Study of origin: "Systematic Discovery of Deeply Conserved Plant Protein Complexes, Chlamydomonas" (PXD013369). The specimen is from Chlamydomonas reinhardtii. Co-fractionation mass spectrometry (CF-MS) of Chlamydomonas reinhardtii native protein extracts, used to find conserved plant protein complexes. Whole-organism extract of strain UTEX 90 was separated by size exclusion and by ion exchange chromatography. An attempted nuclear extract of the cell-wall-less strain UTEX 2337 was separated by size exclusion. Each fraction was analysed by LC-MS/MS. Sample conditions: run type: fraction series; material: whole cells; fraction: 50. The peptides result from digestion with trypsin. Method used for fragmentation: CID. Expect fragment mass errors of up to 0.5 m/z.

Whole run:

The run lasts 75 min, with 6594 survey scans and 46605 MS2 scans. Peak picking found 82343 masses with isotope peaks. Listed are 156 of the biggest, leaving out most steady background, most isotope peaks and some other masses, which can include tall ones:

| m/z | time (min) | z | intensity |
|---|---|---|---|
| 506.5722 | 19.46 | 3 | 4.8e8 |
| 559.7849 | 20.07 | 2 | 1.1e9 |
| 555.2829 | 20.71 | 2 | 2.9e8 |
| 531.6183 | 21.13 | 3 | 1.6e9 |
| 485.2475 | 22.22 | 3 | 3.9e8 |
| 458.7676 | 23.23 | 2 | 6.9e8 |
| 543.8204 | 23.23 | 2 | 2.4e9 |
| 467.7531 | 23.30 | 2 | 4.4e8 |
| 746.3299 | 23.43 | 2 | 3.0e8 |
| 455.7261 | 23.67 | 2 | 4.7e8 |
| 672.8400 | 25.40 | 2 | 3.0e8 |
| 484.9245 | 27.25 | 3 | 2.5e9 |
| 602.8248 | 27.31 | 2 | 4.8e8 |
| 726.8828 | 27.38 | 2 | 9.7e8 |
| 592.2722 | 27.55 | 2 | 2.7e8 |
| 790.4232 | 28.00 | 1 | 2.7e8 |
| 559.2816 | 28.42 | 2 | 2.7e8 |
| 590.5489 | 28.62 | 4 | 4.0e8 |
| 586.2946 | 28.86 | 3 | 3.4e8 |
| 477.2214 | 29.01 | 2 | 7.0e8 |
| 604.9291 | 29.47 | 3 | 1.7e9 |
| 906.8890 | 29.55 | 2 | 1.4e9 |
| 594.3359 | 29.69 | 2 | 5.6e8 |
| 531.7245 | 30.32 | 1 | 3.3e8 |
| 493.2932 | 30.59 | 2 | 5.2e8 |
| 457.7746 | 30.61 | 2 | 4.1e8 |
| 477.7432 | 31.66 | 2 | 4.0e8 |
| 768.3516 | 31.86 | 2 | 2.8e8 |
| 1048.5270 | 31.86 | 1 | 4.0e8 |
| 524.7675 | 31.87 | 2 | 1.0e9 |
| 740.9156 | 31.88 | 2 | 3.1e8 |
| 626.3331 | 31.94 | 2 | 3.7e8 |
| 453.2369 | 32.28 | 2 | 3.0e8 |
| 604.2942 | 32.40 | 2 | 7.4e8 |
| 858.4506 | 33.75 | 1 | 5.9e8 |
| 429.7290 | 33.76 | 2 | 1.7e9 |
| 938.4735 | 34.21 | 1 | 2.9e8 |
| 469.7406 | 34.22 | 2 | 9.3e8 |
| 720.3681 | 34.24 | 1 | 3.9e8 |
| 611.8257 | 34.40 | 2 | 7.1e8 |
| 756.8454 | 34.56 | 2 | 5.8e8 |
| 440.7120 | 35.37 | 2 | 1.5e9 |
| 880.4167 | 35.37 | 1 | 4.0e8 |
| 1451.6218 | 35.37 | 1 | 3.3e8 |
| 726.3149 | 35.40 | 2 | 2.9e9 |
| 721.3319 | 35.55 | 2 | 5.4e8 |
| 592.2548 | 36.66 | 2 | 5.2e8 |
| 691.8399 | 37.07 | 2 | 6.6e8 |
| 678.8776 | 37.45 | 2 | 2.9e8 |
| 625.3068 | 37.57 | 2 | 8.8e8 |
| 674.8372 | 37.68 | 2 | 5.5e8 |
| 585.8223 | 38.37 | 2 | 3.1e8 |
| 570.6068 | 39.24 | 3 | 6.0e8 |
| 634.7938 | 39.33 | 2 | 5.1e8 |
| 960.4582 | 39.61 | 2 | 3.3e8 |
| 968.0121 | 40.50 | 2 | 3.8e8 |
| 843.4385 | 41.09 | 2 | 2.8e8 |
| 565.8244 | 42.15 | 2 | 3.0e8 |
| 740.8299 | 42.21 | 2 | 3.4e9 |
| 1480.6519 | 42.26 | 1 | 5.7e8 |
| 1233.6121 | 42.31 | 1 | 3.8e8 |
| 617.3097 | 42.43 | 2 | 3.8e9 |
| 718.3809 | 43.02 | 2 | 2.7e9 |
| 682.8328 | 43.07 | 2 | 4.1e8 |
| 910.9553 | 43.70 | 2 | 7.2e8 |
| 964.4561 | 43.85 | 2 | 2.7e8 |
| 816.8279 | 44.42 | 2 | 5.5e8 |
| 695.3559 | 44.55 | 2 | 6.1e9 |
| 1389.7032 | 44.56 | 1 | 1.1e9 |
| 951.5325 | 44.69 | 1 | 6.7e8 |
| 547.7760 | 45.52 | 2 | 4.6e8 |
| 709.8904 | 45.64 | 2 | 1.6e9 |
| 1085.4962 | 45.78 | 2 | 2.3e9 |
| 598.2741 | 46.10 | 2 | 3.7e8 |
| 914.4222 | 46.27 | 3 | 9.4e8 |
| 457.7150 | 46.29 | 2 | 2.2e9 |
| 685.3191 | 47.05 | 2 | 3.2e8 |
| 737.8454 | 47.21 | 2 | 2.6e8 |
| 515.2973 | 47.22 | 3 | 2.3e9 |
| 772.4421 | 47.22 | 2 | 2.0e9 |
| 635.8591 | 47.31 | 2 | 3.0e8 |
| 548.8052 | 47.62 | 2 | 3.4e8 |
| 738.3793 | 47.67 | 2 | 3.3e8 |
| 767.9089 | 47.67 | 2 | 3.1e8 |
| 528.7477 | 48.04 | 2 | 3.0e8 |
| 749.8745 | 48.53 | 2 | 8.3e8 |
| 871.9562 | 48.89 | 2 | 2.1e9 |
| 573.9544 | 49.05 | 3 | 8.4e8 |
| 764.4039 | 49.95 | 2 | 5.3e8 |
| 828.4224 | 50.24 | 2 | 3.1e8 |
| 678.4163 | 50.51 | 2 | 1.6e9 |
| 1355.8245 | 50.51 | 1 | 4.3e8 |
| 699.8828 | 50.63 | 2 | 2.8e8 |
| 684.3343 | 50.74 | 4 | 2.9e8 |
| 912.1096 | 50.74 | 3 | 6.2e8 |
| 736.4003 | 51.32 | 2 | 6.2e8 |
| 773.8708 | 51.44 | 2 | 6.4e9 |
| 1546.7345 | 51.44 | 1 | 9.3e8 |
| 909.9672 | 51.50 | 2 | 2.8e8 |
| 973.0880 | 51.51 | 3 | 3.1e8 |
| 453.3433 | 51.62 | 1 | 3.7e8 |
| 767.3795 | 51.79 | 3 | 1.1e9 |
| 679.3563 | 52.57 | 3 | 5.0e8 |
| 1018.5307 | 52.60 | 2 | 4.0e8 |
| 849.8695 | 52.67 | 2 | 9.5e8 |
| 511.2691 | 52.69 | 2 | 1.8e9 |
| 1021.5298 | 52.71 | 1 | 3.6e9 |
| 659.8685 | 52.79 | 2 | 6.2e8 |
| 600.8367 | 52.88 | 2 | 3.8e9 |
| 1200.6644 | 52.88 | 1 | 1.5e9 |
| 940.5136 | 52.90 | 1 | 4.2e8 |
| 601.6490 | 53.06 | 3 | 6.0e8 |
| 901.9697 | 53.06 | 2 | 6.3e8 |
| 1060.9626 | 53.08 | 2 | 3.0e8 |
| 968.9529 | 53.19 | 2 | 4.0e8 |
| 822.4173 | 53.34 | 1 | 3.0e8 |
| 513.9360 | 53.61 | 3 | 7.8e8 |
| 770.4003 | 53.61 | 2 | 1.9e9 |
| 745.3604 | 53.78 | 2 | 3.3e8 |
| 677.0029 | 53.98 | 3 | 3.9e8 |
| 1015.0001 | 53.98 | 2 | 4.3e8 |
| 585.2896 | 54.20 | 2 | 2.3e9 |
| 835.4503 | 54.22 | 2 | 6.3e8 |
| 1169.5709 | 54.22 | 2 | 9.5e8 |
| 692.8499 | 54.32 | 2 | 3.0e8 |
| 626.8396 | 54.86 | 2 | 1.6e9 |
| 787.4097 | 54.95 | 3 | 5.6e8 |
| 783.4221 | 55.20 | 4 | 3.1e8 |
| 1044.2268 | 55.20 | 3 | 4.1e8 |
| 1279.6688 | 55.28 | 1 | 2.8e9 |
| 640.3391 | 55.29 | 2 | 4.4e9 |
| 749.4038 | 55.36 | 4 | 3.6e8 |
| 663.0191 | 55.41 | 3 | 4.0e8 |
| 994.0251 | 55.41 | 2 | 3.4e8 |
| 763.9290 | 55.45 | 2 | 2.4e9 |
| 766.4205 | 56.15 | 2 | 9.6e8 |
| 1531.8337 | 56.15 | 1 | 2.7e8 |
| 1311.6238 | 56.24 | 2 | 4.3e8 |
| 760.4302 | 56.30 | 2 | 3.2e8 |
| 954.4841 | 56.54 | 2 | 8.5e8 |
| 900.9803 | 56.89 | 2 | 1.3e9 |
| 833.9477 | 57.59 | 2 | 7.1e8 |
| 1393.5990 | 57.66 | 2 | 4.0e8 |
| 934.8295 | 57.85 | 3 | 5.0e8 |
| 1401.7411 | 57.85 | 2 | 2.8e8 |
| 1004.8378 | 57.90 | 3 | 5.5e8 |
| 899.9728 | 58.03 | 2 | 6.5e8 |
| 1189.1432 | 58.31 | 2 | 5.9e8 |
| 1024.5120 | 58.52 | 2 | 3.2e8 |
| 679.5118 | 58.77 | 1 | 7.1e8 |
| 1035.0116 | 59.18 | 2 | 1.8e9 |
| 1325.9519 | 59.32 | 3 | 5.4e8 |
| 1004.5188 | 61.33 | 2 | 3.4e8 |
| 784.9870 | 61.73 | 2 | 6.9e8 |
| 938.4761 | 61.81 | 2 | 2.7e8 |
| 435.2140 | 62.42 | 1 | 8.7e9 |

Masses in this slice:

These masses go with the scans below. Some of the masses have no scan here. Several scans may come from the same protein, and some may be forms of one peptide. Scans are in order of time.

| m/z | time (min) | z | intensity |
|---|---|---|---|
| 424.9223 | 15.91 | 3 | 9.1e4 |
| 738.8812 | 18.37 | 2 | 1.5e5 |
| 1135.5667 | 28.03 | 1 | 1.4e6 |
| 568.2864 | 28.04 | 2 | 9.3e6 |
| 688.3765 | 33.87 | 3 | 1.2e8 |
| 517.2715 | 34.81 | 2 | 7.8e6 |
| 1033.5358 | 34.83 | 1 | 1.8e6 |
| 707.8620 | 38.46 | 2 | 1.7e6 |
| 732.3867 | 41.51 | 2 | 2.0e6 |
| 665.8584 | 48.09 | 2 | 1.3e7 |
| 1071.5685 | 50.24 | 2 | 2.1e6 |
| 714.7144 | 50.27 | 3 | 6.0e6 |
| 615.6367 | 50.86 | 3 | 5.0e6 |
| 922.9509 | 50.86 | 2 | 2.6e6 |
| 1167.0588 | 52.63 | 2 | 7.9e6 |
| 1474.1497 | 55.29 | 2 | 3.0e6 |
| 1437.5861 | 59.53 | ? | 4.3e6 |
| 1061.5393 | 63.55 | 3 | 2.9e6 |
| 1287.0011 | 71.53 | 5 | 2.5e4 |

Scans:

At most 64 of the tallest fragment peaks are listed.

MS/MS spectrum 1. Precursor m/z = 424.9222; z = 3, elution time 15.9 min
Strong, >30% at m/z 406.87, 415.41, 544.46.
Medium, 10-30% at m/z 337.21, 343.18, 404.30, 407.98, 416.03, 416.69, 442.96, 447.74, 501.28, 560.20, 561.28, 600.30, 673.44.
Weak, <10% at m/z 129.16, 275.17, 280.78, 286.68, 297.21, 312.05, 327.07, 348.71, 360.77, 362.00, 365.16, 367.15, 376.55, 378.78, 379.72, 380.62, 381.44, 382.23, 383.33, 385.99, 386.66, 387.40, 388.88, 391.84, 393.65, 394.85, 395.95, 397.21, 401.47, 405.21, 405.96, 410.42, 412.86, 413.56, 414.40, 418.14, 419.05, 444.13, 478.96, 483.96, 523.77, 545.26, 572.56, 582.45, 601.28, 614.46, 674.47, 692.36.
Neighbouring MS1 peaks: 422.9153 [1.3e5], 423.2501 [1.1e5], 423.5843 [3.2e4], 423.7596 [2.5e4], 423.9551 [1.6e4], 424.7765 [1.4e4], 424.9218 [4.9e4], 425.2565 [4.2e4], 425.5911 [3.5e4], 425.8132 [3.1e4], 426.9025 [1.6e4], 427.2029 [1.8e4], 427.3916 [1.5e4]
Ion assignments: [(275.17, "y_2"), (404.30, "y_3"), (560.20, "y_5"), (673.44, "y_6"), (337.21, "y_6++"), (544.46, "y_10++"), (405.96, "y_11+++"), (501.28, "b_5"), (600.30, "b_6"), (561.28, "y_5 13C"), (601.28, "b_6 13C")]
Suggested sequence: GKDTVVLGVEKK
Estimated probability: 99%

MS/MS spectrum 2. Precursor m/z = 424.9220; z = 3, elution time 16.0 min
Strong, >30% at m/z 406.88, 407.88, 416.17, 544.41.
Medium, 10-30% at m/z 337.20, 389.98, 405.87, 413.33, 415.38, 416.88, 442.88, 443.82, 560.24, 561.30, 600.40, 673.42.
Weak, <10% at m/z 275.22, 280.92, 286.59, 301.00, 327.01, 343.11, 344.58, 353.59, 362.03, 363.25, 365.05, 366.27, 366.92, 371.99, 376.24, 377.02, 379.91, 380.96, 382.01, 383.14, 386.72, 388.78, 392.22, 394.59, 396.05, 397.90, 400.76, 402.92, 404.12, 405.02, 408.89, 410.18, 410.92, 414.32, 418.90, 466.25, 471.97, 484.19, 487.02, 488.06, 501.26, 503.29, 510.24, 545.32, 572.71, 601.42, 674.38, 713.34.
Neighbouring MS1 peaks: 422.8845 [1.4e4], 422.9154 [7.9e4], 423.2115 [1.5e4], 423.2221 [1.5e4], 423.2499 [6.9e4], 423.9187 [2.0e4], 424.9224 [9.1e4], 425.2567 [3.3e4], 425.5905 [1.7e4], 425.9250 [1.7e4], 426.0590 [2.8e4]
The same precursor as scan 1 and at about the same time. Shared peaks include that scan's b_5, b_6, y_2, y_3, y_5, y_6, y_6++ and y_10++.
Ion assignments: [(275.22, "y_2"), (404.12, "y_3"), (503.29, "y_4"), (560.24, "y_5"), (673.42, "y_6"), (337.20, "y_6++"), (544.41, "y_10++"), (501.26, "b_5"), (600.40, "b_6"), (713.34, "b_7"), (561.30, "y_5 13C"), (601.42, "b_6 13C"), (674.38, "y_6 13C")]
Suggested sequence: GKDTVVLGVEKK
Estimated probability: 99%

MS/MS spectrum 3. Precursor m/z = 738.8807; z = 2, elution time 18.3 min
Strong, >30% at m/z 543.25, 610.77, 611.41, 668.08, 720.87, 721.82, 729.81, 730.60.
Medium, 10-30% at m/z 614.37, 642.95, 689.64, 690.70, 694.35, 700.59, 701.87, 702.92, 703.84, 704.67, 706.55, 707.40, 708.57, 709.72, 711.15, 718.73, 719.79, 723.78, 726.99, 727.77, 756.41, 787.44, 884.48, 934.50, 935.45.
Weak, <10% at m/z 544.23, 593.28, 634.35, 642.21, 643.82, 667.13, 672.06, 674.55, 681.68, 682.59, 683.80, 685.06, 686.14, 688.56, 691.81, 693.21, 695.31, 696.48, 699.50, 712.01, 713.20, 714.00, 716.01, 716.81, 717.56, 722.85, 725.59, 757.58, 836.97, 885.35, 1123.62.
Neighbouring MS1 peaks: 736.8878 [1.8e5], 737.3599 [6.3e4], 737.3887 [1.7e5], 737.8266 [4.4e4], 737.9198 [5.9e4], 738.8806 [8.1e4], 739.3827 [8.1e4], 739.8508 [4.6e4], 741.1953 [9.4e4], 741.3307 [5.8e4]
Ion assignments: [(543.25, "y_5"), (614.37, "y_6"), (756.41, "y_8"), (884.48, "y_9"), (1123.62, "y_12"), (610.77, "y_13++"), (668.08, "y_14++"), (593.28, "b_7"), (934.50, "b_11"), (729.81, "p-H2O++"), (544.23, "y_5 13C"), (885.35, "y_9 13C")]
Suggested sequence: AANPPAAQAAAPAAER
Estimated probability: 99%

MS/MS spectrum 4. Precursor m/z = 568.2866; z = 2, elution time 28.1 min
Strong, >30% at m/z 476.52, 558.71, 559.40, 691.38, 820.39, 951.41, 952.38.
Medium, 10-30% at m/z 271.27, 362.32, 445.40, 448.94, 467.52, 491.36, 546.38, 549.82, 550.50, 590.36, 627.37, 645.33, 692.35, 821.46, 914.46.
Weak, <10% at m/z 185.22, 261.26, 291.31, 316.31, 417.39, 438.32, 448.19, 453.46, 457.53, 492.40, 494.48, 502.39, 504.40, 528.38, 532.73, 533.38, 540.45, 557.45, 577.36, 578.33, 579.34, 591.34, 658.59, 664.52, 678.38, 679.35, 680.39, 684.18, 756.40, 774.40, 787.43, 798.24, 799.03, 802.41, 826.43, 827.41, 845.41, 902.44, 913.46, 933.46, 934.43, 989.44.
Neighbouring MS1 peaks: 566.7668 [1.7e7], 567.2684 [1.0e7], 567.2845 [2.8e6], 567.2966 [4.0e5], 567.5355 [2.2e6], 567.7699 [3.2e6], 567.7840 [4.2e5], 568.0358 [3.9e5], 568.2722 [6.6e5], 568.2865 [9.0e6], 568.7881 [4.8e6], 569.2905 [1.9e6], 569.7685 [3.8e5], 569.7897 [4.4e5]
Ion assignments: [(291.31, "y_3"), (362.32, "y_4"), (491.36, "y_5"), (590.36, "y_6"), (691.38, "y_7"), (820.39, "y_8"), (951.41, "y_9"), (476.52, "y_9++"), (185.22, "b_2"), (316.31, "b_3"), (445.40, "b_4"), (546.38, "b_5"), (645.33, "b_6"), (774.40, "b_7"), (845.41, "b_8"), (902.44, "b_9"), (989.44, "b_10"), (802.41, "y_8-H2O"), (933.46, "y_9-H2O"), (528.38, "b_5-H2O"), (627.37, "b_6-H2O"), (756.40, "b_7-H2O"), (827.41, "b_8-H2O"), (417.39, "a_4"), (559.40, "p-H2O++"), (492.40, "y_5 13C"), (591.34, "y_6 13C"), (692.35, "y_7 13C"), (821.46, "y_8 13C"), (952.38, "y_9 13C")]
Suggested sequence: ALMETVEAGSK
Estimated probability: 99%

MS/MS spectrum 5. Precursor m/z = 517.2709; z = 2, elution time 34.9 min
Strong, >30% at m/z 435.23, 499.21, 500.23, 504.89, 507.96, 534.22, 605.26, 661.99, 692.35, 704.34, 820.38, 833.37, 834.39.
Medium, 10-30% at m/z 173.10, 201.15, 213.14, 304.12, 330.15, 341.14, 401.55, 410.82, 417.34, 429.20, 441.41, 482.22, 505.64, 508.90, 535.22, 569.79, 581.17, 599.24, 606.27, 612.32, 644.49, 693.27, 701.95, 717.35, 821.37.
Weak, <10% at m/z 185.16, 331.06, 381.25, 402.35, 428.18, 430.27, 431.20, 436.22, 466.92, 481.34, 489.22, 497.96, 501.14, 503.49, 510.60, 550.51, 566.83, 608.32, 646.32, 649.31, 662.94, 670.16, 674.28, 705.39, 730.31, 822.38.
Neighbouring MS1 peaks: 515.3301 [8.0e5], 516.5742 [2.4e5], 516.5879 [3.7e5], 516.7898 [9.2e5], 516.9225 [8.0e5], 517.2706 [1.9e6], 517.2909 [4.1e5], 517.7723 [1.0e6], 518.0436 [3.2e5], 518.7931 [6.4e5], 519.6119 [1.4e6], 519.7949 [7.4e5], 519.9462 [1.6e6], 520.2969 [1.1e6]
Ion assignments: [(304.12, "y_2"), (435.23, "y_3"), (534.22, "y_4"), (605.26, "y_5"), (704.34, "y_6"), (833.37, "y_7"), (417.34, "y_7++"), (201.15, "b_2"), (330.15, "b_3"), (429.20, "b_4"), (500.23, "b_5"), (599.24, "b_6"), (730.31, "b_7"), (482.22, "b_5-H2O"), (173.10, "a_2"), (507.96, "p-H2O++"), (430.27, "b_4 13C"), (436.22, "y_3 13C"), (501.14, "b_5 13C"), (535.22, "y_4 13C"), (606.27, "y_5 13C"), (705.39, "y_6 13C"), (834.39, "y_7 13C")]
Suggested sequence: SIEVAVMER
Estimated probability: 99%

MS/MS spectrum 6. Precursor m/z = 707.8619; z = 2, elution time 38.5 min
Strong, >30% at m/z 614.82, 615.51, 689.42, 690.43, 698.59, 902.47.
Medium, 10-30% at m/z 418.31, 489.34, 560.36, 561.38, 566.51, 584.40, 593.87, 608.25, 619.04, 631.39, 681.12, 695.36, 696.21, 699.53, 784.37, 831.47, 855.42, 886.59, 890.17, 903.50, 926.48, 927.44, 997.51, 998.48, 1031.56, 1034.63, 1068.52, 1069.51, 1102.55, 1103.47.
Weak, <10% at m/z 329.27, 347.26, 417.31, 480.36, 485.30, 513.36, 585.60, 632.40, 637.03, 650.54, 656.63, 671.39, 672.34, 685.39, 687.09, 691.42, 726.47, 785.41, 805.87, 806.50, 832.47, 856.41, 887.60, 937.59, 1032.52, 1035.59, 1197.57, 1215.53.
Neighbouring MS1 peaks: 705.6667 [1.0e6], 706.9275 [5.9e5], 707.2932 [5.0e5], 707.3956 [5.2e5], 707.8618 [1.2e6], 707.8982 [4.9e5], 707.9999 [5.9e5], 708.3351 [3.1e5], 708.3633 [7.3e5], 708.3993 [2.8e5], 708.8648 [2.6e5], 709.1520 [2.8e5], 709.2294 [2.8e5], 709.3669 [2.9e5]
Ion assignments: [(347.26, "y_3"), (418.31, "y_4"), (489.34, "y_5"), (560.36, "y_6"), (631.39, "y_7"), (831.47, "y_9"), (902.47, "y_10"), (1031.56, "y_11"), (1102.55, "y_12"), (637.03, "y_14++"), (513.36, "b_6"), (584.40, "b_7"), (784.37, "b_9"), (855.42, "b_10"), (926.48, "b_11"), (997.51, "b_12"), (1068.52, "b_13"), (1197.57, "b_14"), (329.27, "y_3-H2O"), (695.36, "b_8-H2O"), (485.30, "a_6"), (698.59, "p-H2O++"), (561.38, "y_6 13C"), (632.40, "y_7 13C"), (785.41, "b_9 13C"), (832.47, "y_9 13C"), (856.41, "b_10 13C"), (903.50, "y_10 13C"), (927.44, "b_11 13C"), (998.48, "b_12 13C"), (1032.52, "y_11 13C"), (1069.51, "b_13 13C"), (1103.47, "y_12 13C")]
Suggested sequence: AAAVAEAEAAAAAEAK
Estimated probability: 99%

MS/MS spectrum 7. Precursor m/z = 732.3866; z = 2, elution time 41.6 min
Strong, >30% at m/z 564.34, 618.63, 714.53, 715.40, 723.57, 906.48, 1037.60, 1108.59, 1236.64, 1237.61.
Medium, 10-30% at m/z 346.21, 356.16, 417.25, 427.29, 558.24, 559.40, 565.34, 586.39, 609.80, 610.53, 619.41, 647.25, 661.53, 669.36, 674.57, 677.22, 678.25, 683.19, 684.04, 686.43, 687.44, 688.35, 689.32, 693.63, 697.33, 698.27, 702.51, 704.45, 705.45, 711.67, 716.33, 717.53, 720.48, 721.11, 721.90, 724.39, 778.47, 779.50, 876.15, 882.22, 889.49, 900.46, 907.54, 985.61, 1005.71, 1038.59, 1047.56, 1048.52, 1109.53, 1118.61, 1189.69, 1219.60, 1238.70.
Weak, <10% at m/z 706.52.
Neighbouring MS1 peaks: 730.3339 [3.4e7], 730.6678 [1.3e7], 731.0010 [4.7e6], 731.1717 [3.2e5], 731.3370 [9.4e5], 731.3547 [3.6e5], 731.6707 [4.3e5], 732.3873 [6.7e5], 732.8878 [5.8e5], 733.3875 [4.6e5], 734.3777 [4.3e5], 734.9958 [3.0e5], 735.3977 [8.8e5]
Ion assignments: [(346.21, "y_3"), (417.25, "y_4"), (564.34, "y_5"), (778.47, "y_7"), (906.48, "y_8"), (1037.60, "y_9"), (1108.59, "y_10"), (1236.64, "y_11"), (356.16, "b_3"), (427.29, "b_4"), (558.24, "b_5"), (686.43, "b_6"), (900.46, "b_8"), (1047.56, "b_9"), (1118.61, "b_10"), (1189.69, "b_11"), (889.49, "y_8-NH3"), (1219.60, "y_11-NH3"), (669.36, "b_6-NH3"), (723.57, "p-H2O++"), (565.34, "y_5 13C"), (779.50, "y_7 13C"), (907.54, "y_8 13C"), (1048.52, "b_9 13C"), (1109.53, "y_10 13C"), (1237.61, "y_11 13C")]
Suggested sequence: VQQAMQTLFAAQK
Estimated probability: 99%

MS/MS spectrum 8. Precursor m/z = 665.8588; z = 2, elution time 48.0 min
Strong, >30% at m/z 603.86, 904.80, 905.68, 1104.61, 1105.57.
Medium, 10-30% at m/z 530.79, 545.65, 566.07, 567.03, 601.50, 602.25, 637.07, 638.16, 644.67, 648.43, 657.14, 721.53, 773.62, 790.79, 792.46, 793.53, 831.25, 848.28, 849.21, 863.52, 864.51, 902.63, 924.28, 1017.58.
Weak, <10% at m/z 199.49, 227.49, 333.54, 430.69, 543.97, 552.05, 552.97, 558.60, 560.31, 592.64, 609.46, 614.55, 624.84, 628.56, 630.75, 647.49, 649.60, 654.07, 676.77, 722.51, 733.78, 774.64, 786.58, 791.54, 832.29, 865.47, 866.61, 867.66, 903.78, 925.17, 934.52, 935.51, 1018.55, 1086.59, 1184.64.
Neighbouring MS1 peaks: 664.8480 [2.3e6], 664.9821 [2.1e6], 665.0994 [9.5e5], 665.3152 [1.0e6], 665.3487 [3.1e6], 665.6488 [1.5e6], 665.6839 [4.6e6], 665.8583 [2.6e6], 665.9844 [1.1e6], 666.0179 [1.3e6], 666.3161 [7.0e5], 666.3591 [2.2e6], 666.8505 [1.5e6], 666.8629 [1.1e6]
Ion assignments: [(430.69, "y_4"), (545.65, "y_5"), (644.67, "y_6"), (773.62, "y_7"), (902.63, "y_8"), (1017.58, "y_9"), (1104.61, "y_10"), (552.97, "y_10++"), (609.46, "y_11++"), (227.49, "b_2"), (558.60, "b_5"), (786.58, "b_7"), (1184.64, "b_11"), (1086.59, "y_10-H2O"), (199.49, "a_2"), (657.14, "p-H2O++"), (774.64, "y_7 13C"), (903.78, "y_8 13C"), (1018.55, "y_9 13C"), (1105.57, "y_10 13C")]
Suggested sequence: LLSDEEVDALVK
Estimated probability: 99%

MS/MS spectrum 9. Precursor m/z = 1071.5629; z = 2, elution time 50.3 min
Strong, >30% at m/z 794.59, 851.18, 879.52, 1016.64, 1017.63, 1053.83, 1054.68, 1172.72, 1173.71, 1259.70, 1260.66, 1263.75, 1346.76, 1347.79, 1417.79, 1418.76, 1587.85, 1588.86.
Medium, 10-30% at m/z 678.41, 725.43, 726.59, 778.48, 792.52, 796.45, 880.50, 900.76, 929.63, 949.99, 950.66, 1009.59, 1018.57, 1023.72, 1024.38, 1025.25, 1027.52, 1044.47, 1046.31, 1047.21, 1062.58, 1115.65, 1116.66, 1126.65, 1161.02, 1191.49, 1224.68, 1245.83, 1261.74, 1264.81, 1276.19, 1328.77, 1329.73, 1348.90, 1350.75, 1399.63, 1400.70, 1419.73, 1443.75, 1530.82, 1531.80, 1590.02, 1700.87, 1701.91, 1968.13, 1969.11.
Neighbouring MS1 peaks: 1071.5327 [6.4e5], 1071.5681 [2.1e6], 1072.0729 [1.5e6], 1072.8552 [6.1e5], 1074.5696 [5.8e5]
Ion assignments: [(678.41, "y_6"), (792.52, "y_7"), (879.52, "y_8"), (1016.64, "y_9"), (1115.65, "y_10"), (1172.72, "y_11"), (1259.70, "y_12"), (1346.76, "y_13"), (1417.79, "y_14"), (1530.82, "y_15"), (1587.85, "y_16"), (794.59, "y_16++"), (1700.87, "y_17"), (851.18, "y_17++"), (900.76, "y_18++"), (725.43, "b_8"), (796.45, "b_9"), (1027.52, "b_12"), (1126.65, "b_13"), (1263.75, "b_14"), (1350.75, "b_15"), (1968.13, "b_21"), (1328.77, "y_13-H2O"), (1329.73, "y_13-NH3"), (778.48, "b_9-H2O"), (1009.59, "b_12-H2O"), (1062.58, "p-H2O++"), (880.50, "y_8 13C"), (1017.63, "y_9 13C"), (1116.66, "y_10 13C"), (1173.71, "y_11 13C"), (1260.66, "y_12 13C"), (1264.81, "b_14 13C"), (1347.79, "y_13 13C"), (1418.76, "y_14 13C"), (1531.80, "y_15 13C"), (1588.86, "y_16 13C"), (1701.91, "y_17 13C"), (1969.11, "b_21 13C")]
Suggested sequence: AGDVVLGLASSGVHSNGFSLVR
Estimated probability: 90%

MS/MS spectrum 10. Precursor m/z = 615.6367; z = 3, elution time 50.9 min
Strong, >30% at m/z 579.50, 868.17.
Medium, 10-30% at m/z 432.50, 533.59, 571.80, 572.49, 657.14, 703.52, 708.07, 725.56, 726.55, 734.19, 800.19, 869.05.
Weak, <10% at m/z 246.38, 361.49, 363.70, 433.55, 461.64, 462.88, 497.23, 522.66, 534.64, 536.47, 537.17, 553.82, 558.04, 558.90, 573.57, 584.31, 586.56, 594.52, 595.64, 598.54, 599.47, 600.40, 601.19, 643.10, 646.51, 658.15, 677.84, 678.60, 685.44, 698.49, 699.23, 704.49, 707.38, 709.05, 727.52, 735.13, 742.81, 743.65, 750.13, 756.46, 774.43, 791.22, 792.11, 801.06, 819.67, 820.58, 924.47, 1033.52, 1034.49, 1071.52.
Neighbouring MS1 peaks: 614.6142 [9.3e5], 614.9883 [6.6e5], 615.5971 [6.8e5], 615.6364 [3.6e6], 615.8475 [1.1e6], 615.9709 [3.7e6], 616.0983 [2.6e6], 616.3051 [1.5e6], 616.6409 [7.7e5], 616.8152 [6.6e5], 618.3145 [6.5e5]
Ion assignments: [(246.38, "y_2"), (361.49, "y_3"), (432.50, "y_4"), (533.59, "y_5"), (646.51, "y_6"), (703.52, "y_7"), (461.64, "y_9++"), (536.47, "b_9++"), (571.80, "b_10++"), (657.14, "b_12++"), (707.38, "b_13++"), (734.19, "b_14-H2O++"), (433.55, "y_4 13C"), (534.64, "y_5 13C"), (704.49, "y_7 13C")]
Suggested sequence: VDDHIC(cam)LAFAGLTADAR
Estimated probability: 99%

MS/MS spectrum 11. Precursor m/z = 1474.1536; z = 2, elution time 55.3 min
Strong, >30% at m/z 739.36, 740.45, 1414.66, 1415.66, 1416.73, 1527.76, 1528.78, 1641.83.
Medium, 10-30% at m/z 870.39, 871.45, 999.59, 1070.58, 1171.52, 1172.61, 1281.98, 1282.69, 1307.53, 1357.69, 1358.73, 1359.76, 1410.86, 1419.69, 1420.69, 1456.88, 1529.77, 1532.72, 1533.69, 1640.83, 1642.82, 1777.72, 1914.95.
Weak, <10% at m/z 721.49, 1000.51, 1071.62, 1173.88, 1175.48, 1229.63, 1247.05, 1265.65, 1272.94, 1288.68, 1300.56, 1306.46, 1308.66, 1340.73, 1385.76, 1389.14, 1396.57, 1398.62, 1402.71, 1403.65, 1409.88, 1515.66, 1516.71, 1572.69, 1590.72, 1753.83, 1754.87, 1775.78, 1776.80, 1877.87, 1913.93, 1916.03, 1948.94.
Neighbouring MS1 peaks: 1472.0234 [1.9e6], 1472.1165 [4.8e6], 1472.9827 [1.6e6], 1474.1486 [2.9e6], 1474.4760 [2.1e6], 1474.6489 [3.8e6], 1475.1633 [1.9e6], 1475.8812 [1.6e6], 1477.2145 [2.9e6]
Ion assignments: [(739.36, "y_6"), (870.39, "y_7"), (999.59, "y_8"), (1070.58, "y_9"), (1171.52, "y_10"), (1300.56, "y_11"), (1357.69, "y_12"), (1414.66, "y_13"), (1527.76, "y_14"), (1640.83, "y_15"), (1753.83, "y_16"), (1913.93, "y_17"), (1281.98, "y_23++"), (1389.14, "y_25++"), (1307.53, "b_12"), (1533.69, "b_14"), (1590.72, "b_15"), (1776.80, "b_17"), (1877.87, "b_18"), (1948.94, "b_19"), (721.49, "y_6-H2O"), (1340.73, "y_12-NH3"), (1396.57, "y_13-H2O"), (1402.71, "b_13-H2O"), (1515.66, "b_14-H2O"), (1572.69, "b_15-H2O"), (740.45, "y_6 13C"), (871.45, "y_7 13C"), (1000.51, "y_8 13C"), (1071.62, "y_9 13C"), (1308.66, "b_12 13C"), (1415.66, "y_13 13C"), (1754.87, "y_16 13C"), (1777.72, "b_17 13C")]
Suggested sequence: GIVDGC(cam)N(deam)DSDC(cam)ILLGGETAEMPGFYQK
Estimated probability: 80%
Alternatives: GIVDGC(cam)NDSDC(cam)ILLGGETAEMPGFYQK as its M+1 isotope (prob. 10%)
Deamidation and a 13C precursor both add about 1 Da.

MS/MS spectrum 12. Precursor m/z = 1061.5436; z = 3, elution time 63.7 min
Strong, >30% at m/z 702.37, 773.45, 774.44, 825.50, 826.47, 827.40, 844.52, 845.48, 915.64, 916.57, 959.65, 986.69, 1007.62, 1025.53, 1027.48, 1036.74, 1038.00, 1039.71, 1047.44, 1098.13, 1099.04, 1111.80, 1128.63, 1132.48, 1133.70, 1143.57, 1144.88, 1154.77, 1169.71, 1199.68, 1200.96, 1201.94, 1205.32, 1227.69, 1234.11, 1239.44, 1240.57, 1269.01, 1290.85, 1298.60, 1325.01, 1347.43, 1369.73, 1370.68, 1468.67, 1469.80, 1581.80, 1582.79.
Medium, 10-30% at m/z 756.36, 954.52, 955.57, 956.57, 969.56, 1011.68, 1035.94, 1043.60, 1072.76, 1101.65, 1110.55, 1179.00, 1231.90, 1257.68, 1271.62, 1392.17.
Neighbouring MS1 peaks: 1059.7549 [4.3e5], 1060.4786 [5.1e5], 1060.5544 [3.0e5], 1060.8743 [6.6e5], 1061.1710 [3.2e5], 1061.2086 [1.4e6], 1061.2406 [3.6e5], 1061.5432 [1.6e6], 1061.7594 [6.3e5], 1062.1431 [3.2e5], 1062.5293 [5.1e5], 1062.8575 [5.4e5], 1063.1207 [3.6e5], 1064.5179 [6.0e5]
Ion assignments: [(702.37, "y_8"), (773.45, "y_9"), (844.52, "y_10"), (915.64, "y_11"), (986.69, "y_12"), (1128.63, "y_14"), (1257.68, "y_15"), (956.57, "b_11"), (1227.69, "b_14"), (1298.60, "b_15"), (1369.73, "b_16"), (1468.67, "b_17"), (1581.80, "b_18"), (1098.13, "b_25++"), (969.56, "y_12-NH3"), (1110.55, "y_14-H2O"), (827.40, "b_10 or b_19++"), (1027.48, "b_12 or b_23++"), (774.44, "y_9 13C"), (845.48, "y_10 13C"), (916.57, "y_11 13C"), (1370.68, "b_16 13C"), (1469.80, "b_17 13C"), (1582.79, "b_18 13C")]
Suggested sequence: AAAEAAAVTAEAEAAAVLAAEAEAAAAAAAEAAAAAK as its M+2 isotope
Estimated probability: 90%

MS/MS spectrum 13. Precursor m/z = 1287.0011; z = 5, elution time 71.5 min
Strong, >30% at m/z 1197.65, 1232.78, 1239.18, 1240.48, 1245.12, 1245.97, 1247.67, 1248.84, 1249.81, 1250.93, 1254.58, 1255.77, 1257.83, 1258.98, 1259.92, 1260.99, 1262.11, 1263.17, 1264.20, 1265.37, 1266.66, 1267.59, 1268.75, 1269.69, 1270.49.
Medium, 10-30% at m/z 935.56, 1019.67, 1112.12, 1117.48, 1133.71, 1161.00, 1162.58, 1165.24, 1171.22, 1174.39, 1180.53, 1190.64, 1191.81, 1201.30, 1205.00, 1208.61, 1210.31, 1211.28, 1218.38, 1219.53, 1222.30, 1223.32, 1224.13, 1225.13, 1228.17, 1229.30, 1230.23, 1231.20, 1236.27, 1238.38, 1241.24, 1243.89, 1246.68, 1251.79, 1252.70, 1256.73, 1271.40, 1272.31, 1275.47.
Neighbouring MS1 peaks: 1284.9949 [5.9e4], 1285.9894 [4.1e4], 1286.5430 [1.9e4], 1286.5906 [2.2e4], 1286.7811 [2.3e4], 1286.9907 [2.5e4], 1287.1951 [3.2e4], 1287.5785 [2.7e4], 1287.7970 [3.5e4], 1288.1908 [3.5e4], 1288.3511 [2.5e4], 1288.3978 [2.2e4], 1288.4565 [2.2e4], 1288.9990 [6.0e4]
Ion assignments: nothing assigned
Suggested sequence: no confident match

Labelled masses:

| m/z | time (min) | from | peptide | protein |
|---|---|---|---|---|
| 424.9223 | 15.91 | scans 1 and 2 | GKDTVVLGVEKK | Proteasome subunit alpha type (A8HQI6) |
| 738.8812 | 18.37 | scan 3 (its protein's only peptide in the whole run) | AANPPAAQAAAPAAER | Uncharacterized protein (A0A2K3DD94) (rests on one peptide) |
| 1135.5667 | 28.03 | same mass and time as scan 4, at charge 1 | ALMETVEAGSK | Proteasome subunit alpha type (A8HQI6) |
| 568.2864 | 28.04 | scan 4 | ALMETVEAGSK | Proteasome subunit alpha type (A8HQI6) |
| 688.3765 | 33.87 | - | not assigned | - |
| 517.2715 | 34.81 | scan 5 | SIEVAVMER | Proteasome subunit alpha type (A8HQI6) |
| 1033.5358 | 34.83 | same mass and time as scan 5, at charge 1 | SIEVAVMER | Proteasome subunit alpha type (A8HQI6) |
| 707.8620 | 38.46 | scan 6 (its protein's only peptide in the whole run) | AAAVAEAEAAAAAEAK | Uncharacterized protein (A0A2K3E5Y6) (rests on one peptide) |
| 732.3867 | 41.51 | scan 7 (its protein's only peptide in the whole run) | VQQAMQTLFAAQK | Nascent polypeptide-associated complex subunit alpha-like UBA domain-containing protein (A0A2K3E7E8) (rests on one peptide) |
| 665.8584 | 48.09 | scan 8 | LLSDEEVDALVK | Proteasome subunit alpha type (A8HQI6) |
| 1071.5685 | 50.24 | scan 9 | AGDVVLGLASSGVHSNGFSLVR | Phosphoribosylformylglycinamidine cyclo-ligase (A8I6R4) |
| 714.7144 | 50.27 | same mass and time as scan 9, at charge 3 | AGDVVLGLASSGVHSNGFSLVR | Phosphoribosylformylglycinamidine cyclo-ligase (A8I6R4) |
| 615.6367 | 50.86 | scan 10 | VDDHIC(cam)LAFAGLTADAR | Proteasome subunit alpha type (A8HQI6) |
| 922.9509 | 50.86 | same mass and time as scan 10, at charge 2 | VDDHIC(cam)LAFAGLTADAR | Proteasome subunit alpha type (A8HQI6) |
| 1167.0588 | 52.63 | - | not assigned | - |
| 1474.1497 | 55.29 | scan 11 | GIVDGC(cam)N(deam)DSDC(cam)ILLGGETAEMPGFYQK (uncertain) | Phosphoribosylformylglycinamidine cyclo-ligase (A8I6R4) |
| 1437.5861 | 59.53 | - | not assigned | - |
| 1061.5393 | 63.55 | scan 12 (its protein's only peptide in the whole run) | AAAEAAAVTAEAEAAAVLAAEAEAAAAAAAEAAAAAK as its M+2 isotope | Uncharacterized protein (A0A2K3E5Y6) (rests on one peptide) |
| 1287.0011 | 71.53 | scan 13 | not assigned | - |

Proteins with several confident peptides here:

- Scans 1, 2, 4, 5, 8 and 10: 5 peptides of Proteasome subunit alpha type (CHLRE_01g030850v5, A8HQI6). These scans cover residues 39-50, 67-83, 193-212 and 218-229 of its 254 residues.
- Scans 6 and 12: 2 peptides of Uncharacterized protein (CHLRE_01g016500v5, A0A2K3E5Y6). These scans cover residues 158-194 and 212-227 of its 469 residues.
- Scans 9 and 11: 2 peptides of Phosphoribosylformylglycinamidine cyclo-ligase (CHLRE_07g318750v5, A8I6R4). These scans cover residues 158-184 and 210-231 of its 373 residues.